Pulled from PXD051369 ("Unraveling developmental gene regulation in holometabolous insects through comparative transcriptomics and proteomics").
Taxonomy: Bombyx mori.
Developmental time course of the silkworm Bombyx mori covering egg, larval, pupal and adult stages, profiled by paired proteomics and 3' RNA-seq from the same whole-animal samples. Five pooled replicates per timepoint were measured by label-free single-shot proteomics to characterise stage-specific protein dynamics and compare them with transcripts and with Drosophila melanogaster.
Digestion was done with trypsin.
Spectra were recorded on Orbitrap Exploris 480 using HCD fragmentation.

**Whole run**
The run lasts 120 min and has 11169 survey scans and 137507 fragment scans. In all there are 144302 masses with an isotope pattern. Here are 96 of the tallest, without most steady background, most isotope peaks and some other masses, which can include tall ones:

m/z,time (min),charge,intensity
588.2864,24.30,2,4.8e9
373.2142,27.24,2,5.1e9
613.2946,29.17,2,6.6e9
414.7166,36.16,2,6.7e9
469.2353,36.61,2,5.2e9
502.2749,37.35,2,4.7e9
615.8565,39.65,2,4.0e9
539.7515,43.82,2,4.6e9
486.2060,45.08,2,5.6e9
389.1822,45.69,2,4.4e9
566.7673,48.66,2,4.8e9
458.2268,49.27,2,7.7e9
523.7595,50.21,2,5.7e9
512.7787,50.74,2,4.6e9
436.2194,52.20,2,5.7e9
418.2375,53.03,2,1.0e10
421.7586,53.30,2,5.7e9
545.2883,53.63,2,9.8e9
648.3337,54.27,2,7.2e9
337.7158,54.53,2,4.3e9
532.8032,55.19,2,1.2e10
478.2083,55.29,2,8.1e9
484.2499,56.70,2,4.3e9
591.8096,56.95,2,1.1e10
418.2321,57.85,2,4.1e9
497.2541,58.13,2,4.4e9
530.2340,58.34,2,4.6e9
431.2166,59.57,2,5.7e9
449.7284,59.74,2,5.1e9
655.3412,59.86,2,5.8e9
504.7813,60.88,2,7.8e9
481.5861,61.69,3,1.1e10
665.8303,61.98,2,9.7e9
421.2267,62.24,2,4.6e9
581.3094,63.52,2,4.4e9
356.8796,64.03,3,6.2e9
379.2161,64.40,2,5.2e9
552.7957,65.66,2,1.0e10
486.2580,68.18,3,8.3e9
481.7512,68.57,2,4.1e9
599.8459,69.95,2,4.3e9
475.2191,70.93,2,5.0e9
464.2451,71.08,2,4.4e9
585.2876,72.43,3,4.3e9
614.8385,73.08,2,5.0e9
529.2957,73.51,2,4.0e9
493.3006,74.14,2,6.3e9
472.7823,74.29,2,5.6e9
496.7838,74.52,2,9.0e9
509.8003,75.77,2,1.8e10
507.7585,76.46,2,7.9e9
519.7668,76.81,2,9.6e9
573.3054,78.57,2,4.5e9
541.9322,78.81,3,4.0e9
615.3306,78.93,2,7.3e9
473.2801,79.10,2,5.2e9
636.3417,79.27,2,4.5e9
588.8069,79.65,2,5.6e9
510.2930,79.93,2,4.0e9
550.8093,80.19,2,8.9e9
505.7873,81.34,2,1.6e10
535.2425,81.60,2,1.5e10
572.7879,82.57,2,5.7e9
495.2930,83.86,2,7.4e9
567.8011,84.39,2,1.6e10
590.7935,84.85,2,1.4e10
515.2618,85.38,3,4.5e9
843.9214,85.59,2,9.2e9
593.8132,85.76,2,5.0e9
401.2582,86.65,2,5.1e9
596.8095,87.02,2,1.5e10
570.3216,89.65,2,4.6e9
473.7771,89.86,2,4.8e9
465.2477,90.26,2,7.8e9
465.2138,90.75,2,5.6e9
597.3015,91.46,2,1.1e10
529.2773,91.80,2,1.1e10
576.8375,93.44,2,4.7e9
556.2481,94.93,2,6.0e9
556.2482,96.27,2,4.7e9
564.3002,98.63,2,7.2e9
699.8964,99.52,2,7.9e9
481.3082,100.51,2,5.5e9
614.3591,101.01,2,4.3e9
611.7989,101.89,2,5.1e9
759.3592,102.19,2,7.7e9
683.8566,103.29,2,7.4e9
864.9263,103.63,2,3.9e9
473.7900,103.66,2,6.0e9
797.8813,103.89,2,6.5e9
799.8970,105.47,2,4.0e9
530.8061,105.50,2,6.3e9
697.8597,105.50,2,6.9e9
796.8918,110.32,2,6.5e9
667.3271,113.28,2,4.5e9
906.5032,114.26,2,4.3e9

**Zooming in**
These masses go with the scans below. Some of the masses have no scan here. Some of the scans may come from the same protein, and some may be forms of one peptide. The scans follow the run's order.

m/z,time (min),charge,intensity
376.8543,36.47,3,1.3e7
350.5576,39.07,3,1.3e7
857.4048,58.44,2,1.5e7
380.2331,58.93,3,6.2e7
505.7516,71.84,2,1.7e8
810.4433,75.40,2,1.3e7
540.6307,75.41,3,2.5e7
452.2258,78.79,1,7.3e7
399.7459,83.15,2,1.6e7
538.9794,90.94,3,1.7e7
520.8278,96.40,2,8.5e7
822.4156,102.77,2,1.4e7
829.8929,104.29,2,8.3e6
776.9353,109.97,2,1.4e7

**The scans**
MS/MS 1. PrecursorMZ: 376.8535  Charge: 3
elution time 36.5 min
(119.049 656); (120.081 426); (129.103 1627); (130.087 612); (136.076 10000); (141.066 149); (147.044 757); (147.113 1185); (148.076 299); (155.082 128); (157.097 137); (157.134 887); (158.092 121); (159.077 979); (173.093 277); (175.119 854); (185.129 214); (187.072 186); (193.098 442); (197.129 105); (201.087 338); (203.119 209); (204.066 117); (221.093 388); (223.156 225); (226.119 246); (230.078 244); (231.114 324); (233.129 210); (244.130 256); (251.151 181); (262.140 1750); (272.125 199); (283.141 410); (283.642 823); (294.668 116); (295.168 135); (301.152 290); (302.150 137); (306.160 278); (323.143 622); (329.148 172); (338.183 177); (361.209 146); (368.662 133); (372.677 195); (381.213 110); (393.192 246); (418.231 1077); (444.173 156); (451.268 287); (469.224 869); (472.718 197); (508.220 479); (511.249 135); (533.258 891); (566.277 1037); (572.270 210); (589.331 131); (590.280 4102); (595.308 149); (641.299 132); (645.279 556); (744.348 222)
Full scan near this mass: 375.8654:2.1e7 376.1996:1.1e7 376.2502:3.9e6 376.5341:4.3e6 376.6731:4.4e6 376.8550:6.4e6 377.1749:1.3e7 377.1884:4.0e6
Plausible peptides:
1. ALAEVHDSMR (highly likely)
Assigned peaks: a2 = 157.13 | y1-NH3 = 158.09 | y1 = 175.12 | b2 = 185.13 | y2 = 306.16 | y5++ = 323.14 | y6++ = 372.68 | y3 = 393.19 | y8++ = 472.72 | y4 = 508.22 | y5 = 645.28 | y6 = 744.35

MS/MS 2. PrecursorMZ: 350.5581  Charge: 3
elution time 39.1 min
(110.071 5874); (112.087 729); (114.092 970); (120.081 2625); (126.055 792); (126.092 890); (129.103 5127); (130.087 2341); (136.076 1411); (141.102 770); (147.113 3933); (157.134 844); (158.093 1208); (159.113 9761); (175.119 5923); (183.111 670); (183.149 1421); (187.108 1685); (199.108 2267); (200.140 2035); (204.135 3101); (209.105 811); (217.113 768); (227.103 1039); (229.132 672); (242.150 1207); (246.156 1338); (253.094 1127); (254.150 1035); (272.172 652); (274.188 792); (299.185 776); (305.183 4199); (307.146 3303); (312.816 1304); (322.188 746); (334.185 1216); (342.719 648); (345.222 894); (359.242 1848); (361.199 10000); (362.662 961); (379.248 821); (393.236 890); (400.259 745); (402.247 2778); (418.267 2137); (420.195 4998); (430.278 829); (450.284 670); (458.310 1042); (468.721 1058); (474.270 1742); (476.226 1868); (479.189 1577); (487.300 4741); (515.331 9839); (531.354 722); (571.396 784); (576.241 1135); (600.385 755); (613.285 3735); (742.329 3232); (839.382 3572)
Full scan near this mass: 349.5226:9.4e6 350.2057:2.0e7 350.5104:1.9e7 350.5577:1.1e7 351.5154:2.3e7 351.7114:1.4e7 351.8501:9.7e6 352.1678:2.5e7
Plausible peptides:
1. KLHALGALAR (almost certain)
Assigned peaks: immonium H = 110.07 | immonium R-NH3 = 112.09 | y1-NH3 = 158.09 | y1 = 175.12 | y2-NH3 = 229.13 | y2 = 246.16 | y3 = 359.24 | b3 = 379.25 | y4 = 430.28 | b4 = 450.28 | y5 = 487.30 | y6 = 600.39
Likely also present: LPPEHDWR/3 at m/z 350.51, with y2 = 361.20 | y3 = 476.23 | y4 = 613.29 | y5 = 742.33 | y6 = 839.38

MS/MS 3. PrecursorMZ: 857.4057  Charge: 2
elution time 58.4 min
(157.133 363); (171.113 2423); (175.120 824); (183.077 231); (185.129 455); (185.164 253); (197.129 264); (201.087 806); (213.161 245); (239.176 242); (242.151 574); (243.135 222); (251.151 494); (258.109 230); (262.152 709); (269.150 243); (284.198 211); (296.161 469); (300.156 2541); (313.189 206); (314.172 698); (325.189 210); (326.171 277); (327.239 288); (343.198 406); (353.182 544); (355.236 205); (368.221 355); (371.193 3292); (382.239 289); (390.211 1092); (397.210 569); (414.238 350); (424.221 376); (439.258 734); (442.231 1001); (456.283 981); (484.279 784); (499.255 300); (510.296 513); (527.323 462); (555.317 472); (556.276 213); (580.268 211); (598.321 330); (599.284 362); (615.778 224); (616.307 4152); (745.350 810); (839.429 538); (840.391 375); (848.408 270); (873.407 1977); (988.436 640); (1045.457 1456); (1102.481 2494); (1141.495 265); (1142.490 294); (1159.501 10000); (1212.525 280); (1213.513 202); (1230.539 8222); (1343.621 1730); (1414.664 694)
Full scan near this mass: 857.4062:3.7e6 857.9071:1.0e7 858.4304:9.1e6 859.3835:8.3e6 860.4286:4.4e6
Plausible peptides:
1. GLEALAGGGDQEPEGASR (almost certain)
Assigned peaks: AL-CO internal = 157.13 | b2 = 171.11 | y1 = 175.12 | EA-H2O internal = 183.08 | AL internal = 185.13 | EA internal = 201.09 | LAG internal = 242.15 | LE internal = 243.14 | QE internal = 258.11 | y2 = 262.15 | LEA-H2O internal = 296.16 | b3 = 300.16 | ALAG internal = 313.19 | LEA internal = 314.17 | a4 = 343.20 | b4-H2O = 353.18 | b4 = 371.19 | y4 = 390.21 | a5 = 456.28 | b5 = 484.28 | a6 = 527.32 | b6 = 555.32 | y6-NH3 = 599.28 | y13++ = 615.78 | y6 = 616.31 | y7 = 745.35 | prec-H2O++ = 848.41 | y8 = 873.41 | y9 = 988.44 | y10 = 1045.46 | y11 = 1102.48 | y12-H2O = 1141.50 | y12-H2O isotope = 1142.49 | y12 = 1159.50 | y13-H2O = 1212.53 | y13-NH3 = 1213.51 | y13 = 1230.54 | y14 = 1343.62 | y15 = 1414.66

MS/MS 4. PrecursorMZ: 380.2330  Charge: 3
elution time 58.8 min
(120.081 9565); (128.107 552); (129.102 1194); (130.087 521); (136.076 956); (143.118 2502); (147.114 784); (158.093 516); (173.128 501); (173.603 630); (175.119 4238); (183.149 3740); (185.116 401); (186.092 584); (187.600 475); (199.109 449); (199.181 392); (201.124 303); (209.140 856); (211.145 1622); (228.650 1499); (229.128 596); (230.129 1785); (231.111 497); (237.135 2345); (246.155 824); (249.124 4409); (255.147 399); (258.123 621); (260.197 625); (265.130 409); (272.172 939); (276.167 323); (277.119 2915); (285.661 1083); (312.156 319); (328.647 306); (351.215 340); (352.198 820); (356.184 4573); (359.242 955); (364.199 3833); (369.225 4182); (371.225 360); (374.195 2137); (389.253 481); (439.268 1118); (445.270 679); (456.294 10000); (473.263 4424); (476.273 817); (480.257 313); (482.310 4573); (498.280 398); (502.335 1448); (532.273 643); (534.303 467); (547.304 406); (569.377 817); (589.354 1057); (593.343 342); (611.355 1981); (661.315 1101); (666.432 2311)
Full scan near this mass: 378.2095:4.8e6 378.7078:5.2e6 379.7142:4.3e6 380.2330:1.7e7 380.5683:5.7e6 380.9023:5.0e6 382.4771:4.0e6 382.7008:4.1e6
Plausible peptides:
1. HVHVPLPLAR (almost certain)
Assigned peaks: y1-NH3 = 158.09 | y1 = 175.12 | b3++ = 187.60 | a2 = 209.14 | y4++ = 228.65 | y2-NH3 = 229.13 | b2 = 237.14 | y2 = 246.16 | b5++ = 285.66 | b3-H2O = 356.18 | y3 = 359.24 | b3 = 374.20 | y4-NH3 = 439.27 | a4 = 445.27 | y4 = 456.29 | b4 = 473.26 | y5 = 569.38 | y6 = 666.43

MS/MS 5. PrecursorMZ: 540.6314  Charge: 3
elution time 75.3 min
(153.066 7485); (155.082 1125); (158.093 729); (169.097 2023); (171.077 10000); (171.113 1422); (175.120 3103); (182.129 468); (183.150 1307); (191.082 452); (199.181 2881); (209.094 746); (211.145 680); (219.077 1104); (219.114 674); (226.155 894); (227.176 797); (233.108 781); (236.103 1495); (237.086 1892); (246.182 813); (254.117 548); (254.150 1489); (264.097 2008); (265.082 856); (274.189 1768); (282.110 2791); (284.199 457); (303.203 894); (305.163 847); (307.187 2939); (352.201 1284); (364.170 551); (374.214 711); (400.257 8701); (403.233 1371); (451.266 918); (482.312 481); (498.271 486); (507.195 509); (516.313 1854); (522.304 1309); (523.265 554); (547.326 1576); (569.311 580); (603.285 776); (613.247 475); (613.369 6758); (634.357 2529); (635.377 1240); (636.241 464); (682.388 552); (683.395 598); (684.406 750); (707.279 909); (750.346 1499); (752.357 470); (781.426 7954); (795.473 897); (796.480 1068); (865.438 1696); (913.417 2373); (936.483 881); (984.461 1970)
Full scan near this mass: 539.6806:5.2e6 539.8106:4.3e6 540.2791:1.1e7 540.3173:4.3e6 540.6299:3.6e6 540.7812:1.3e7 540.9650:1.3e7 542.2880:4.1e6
Plausible peptides:
1. LTHVALDDAAPLEVR (almost certain)
Assigned peaks: y1-NH3 = 158.09 | y1 = 175.12 | y2 = 274.19 | VAL internal = 284.20 | y5++ = 307.19 | b3 = 352.20 | y3 = 403.23 | b4 = 451.27 | y4 = 516.31 | b5 = 522.30 | y5 = 613.37 | b6 = 635.38 | y6 = 684.41 | b8 = 865.44 | b9 = 936.48

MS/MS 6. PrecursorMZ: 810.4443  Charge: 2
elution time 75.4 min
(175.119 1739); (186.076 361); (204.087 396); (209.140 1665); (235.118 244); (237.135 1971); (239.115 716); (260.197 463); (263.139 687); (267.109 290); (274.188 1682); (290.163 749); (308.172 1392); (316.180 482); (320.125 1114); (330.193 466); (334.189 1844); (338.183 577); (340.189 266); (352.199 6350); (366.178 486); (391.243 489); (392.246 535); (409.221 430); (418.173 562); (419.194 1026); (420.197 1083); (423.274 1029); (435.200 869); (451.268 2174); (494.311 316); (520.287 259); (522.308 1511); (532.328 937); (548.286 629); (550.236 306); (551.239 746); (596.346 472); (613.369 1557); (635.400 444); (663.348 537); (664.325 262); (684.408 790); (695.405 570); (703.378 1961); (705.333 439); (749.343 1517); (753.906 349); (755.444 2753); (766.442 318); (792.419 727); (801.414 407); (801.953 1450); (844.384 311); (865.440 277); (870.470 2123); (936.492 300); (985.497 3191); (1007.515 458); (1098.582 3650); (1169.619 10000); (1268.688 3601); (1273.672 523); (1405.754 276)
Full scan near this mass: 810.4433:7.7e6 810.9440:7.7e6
Same neutral mass as scan 5, in a different charge state and at about the same time. Recurring here: that scan's b3, b4, b5, b8, y1, y2, y5 and y6.
Plausible peptides:
1. LTHVALDDAAPLEVR (almost certain)
Assigned peaks: y1 = 175.12 | HV-CO internal = 209.14 | HV internal = 237.14 | TH internal = 239.12 | y2 = 274.19 | HVA internal = 308.17 | b3-H2O = 334.19 | THV internal = 338.18 | PLE internal = 340.19 | b3 = 352.20 | THVA internal = 409.22 | a4 = 423.27 | b4 = 451.27 | a5 = 494.31 | b5 = 522.31 | y5-NH3 = 596.35 | y5 = 613.37 | y6 = 684.41 | y13++ = 703.38 | y14++ = 753.91 | y7 = 755.44 | b8 = 865.44 | y8 = 870.47 | y9 = 985.50 | b10 = 1007.52 | y10 = 1098.58 | y11 = 1169.62 | y12 = 1268.69 | y13 = 1405.75

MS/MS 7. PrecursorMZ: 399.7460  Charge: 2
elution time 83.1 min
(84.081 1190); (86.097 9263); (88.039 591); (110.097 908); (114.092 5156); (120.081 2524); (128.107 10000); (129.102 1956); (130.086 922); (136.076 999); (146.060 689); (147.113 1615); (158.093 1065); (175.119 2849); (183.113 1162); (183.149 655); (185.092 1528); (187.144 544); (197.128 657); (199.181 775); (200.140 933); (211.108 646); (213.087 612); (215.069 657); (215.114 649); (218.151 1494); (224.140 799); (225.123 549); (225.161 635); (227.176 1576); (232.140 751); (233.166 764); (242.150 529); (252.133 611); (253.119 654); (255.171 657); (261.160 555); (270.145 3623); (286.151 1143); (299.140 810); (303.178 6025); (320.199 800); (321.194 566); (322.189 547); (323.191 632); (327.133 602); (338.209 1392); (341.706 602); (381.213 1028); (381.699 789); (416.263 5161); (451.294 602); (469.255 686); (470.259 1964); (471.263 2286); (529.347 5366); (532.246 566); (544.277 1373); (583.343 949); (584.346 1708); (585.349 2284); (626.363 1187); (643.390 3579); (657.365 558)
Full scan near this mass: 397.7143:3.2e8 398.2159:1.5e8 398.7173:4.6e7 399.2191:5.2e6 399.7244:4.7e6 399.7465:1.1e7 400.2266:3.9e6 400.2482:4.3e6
Plausible peptides:
1. [Delta:H(2)C(2)]-KDIALGR (more likely than not)
2. [Delta:H(2)C(2)]-KDILAGR (less likely)
The order of two neighbouring residues is in doubt.
Assigned peaks, taking the likeliest candidate: immonium K-NH3 = 84.08 | immonium L/I = 86.10 | immonium D = 88.04 | y1-NH3 = 158.09 | y1 = 175.12 | y2-NH3 = 215.11 | y2 = 232.14 | a2 = 242.15 | b2-H2O = 252.13 | b2-NH3 = 253.12 | b2 = 270.15 | y4 = 416.26 | y5 = 529.35 | y6-H2O = 626.36

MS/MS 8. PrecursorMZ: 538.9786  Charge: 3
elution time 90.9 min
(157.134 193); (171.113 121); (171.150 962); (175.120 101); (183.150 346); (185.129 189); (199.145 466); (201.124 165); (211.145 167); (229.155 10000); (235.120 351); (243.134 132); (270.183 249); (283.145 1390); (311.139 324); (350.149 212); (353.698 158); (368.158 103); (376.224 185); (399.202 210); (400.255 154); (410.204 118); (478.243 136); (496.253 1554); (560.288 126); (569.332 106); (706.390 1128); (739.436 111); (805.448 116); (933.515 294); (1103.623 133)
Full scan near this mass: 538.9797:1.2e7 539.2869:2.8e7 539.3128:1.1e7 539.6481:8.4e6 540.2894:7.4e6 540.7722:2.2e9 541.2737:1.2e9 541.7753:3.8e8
Plausible peptides:
1. VVALEGLGAVPLPHDK (almost certain)
Assigned peaks: a2 = 171.15 | b2 = 199.15 | b3 = 270.18 | PHD internal = 350.15 | y6++ = 353.70 | y3 = 399.20 | y4-H2O = 478.24 | y4 = 496.25 | PLPHD internal = 560.29 | b6 = 569.33 | y6 = 706.39 | b8 = 739.44 | y9 = 933.52 | y11 = 1103.62

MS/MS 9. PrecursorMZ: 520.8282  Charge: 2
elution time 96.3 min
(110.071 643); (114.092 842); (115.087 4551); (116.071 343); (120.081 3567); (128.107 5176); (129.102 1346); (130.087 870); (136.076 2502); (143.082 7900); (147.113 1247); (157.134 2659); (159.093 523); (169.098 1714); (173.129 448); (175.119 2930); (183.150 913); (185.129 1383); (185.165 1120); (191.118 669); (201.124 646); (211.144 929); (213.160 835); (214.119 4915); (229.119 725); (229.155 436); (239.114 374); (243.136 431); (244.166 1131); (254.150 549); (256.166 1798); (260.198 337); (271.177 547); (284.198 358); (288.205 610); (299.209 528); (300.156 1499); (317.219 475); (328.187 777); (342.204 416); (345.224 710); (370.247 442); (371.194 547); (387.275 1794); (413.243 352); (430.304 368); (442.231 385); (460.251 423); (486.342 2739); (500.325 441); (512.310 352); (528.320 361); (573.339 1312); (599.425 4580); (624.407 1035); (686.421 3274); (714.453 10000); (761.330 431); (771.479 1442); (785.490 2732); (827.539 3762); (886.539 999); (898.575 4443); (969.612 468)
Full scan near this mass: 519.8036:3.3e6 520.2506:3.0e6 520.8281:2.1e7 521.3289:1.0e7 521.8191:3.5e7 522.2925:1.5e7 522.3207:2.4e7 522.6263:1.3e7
Plausible peptides:
1. AAALDLVVLR (almost certain)
Assigned peaks: a2 = 115.09 | b2 = 143.08 | AL-CO internal = 157.13 | y1 = 175.12 | AL internal = 185.13 | LV-CO internal = 185.17 | LD-CO internal = 201.12 | LV internal = 213.16 | b3 = 214.12 | LD internal = 229.12 | AAL internal = 256.17 | y2-NH3 = 271.18 | y2 = 288.21 | ALD internal = 300.16 | DLV internal = 328.19 | LDL internal = 342.20 | y3-NH3 = 370.25 | AALD internal = 371.19 | y3 = 387.28 | ALDL internal = 413.24 | b5 = 442.23 | y4 = 486.34 | prec-NH3++ = 512.31 | y5 = 599.43 | y6 = 714.45 | y7 = 827.54 | y8 = 898.58 | y9 = 969.61

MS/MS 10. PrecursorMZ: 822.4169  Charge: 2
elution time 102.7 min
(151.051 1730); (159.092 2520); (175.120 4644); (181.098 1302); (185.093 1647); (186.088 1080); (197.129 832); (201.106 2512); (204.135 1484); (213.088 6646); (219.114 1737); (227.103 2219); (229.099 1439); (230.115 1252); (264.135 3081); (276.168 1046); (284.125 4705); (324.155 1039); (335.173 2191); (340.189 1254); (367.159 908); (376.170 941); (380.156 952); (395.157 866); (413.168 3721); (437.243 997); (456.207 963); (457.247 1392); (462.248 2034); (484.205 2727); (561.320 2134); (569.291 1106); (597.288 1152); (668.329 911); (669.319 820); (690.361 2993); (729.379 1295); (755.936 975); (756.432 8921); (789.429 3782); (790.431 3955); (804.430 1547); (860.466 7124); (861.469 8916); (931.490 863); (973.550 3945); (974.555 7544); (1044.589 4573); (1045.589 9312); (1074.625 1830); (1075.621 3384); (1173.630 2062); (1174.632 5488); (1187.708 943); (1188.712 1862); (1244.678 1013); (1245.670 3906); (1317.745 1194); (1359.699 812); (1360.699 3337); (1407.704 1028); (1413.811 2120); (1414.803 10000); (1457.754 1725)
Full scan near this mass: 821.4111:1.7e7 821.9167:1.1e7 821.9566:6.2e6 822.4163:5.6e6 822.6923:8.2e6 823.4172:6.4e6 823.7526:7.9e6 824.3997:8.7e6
Plausible peptides:
1. GGAPDAEALAVEVWTR selected as M+2 (almost certain)
Assigned peaks: immonium W = 159.09 | y1 = 175.12 | b3 = 186.09 | y2 = 276.17 | APD internal = 284.13 | b5-H2O = 380.16 | PDAE internal = 413.17 | y3 = 462.25 | PDAEA internal = 484.21 | y4 = 561.32 | PDAEAL internal = 597.29 | y5 = 690.36 | y6 = 789.43 | y6 isotope = 790.43 | y7 = 860.47 | y7 isotope = 861.47 | y8 = 973.55 | y8 isotope = 974.56 | y9 = 1044.59 | y9 isotope = 1045.59 | y10 = 1173.63 | y10 isotope = 1174.63 | y11 = 1244.68 | y12 = 1359.70 | y12 isotope = 1360.70

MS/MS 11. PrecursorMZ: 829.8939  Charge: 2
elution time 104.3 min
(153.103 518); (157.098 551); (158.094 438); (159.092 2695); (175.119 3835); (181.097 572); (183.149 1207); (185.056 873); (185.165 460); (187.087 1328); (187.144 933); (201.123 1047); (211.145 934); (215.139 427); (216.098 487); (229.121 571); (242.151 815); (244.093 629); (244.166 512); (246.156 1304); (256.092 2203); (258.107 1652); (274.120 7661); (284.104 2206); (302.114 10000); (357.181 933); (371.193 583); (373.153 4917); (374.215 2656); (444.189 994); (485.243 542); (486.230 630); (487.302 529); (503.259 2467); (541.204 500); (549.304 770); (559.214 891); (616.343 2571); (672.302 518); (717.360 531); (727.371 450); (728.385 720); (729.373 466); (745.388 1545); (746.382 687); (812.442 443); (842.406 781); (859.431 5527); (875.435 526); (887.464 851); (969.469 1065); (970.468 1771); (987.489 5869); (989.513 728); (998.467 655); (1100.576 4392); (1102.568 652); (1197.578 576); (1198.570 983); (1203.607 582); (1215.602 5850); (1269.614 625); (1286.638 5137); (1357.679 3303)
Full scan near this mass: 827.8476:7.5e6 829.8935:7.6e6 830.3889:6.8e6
Plausible peptides:
1. DWAADLQNELEQAR (almost certain)
Assigned peaks: y1-NH3 = 158.09 | immonium W = 159.09 | y1 = 175.12 | DL-CO internal = 201.12 | NE-CO internal = 216.10 | DL internal = 229.12 | LQ internal = 242.15 | NE internal = 244.09 | y2 = 246.16 | a2 = 274.12 | b2-H2O = 284.10 | b2 = 302.11 | DLQ internal = 357.18 | LEQ internal = 371.19 | b3 = 373.15 | y3 = 374.22 | b4 = 444.19 | y4-NH3 = 486.23 | y4 = 503.26 | b5-H2O = 541.20 | b5 = 559.21 | y5 = 616.34 | b6 = 672.30 | y6-H2O = 727.37 | y6 = 745.39 | y7-NH3 = 842.41 | y7 = 859.43 | y8-H2O = 969.47 | y8-NH3 = 970.47 | y8 = 987.49 | y9 = 1100.58 | y10-NH3 = 1198.57 | y10 = 1215.60 | y11-NH3 = 1269.61 | y11 = 1286.64 | y12 = 1357.68

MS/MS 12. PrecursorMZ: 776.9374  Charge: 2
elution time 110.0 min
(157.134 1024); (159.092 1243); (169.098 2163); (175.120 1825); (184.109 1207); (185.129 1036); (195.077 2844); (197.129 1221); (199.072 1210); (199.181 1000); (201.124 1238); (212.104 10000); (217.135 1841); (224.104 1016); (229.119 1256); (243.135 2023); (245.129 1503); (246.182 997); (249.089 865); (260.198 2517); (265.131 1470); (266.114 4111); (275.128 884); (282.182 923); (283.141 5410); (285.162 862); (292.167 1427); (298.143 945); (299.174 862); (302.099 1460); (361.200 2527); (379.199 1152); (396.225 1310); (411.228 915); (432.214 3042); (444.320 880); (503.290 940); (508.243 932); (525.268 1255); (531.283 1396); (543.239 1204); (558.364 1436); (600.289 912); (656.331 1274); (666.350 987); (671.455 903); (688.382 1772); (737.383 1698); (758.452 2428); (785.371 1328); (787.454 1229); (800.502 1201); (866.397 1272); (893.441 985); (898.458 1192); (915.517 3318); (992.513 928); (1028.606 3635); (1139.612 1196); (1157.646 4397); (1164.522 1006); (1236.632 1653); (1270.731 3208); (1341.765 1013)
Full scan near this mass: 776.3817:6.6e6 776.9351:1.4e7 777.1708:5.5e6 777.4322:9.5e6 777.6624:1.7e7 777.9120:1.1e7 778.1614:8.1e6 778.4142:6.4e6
Plausible peptides:
1. NPALELDEINAILK (almost certain)
Assigned peaks: AL-CO internal = 157.13 | PA internal = 169.10 | a2 = 184.11 | AL internal = 185.13 | b2-NH3 = 195.08 | LD-CO internal = 201.12 | b2 = 212.10 | LD internal = 229.12 | LE internal = 243.14 | y2 = 260.20 | b3-H2O = 265.13 | b3-NH3 = 266.11 | PAL internal = 282.18 | b3 = 283.14 | INA internal = 299.17 | b4-NH3 = 379.20 | b4 = 396.23 | PALE internal = 411.23 | y4 = 444.32 | b5-NH3 = 508.24 | b5 = 525.27 | y5 = 558.36 | y8 = 915.52 | y9 = 1028.61 | y10 = 1157.65 | y11 = 1270.73 | y12 = 1341.77

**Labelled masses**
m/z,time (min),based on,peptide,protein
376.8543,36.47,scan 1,ALAEVHDSMR,Vitellogenin domain-containing protein (A0A8R2R577)
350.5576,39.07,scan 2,KLHALGALAR,Nuclear pore complex protein Nup88 (A0A8R2QYQ0)
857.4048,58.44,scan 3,GLEALAGGGDQEPEGASR,Vitellogenin domain-containing protein (A0A8R2R577)
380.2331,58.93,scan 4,HVHVPLPLAR,Vitellogenin domain-containing protein (A0A8R2R577)
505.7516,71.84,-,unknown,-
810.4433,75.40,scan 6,LTHVALDDAAPLEVR,Vitellogenin domain-containing protein (A0A8R2R577)
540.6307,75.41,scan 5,LTHVALDDAAPLEVR,Vitellogenin domain-containing protein (A0A8R2R577)
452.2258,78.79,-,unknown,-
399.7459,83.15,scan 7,[Delta:H(2)C(2)]-KDIALGR (uncertain),"Nuclear pore complex protein Nup88 (A0A8R2QYQ0), if the peptide is right"
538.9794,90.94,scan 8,VVALEGLGAVPLPHDK,Vitellogenin domain-containing protein (A0A8R2R577)
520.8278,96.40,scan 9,AAALDLVVLR,Vitellogenin domain-containing protein (A0A8R2R577)
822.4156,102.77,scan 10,GGAPDAEALAVEVWTR selected as M+2,Vitellogenin domain-containing protein (A0A8R2R577)
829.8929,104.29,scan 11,DWAADLQNELEQAR,Nuclear pore complex protein Nup88 (A0A8R2QYQ0)
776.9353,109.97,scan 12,NPALELDEINAILK,Nuclear pore complex protein Nup88 (A0A8R2QYQ0)

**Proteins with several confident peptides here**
- Scans 1, 3, 4, 5, 6, 8, 9 and 10: 7 peptides of Vitellogenin domain-containing protein (A0A8R2R577). These scans cover residues 483-498, 502-536, 559-568 and 631-664 of its 683 residues.
- Scans 2, 11 and 12: 3 peptides of Nuclear pore complex protein Nup88 (A0A8R2QYQ0). These scans cover residues 430-443, 518-527 and 531-544 of its 670 residues. Scan 7 may belong here too.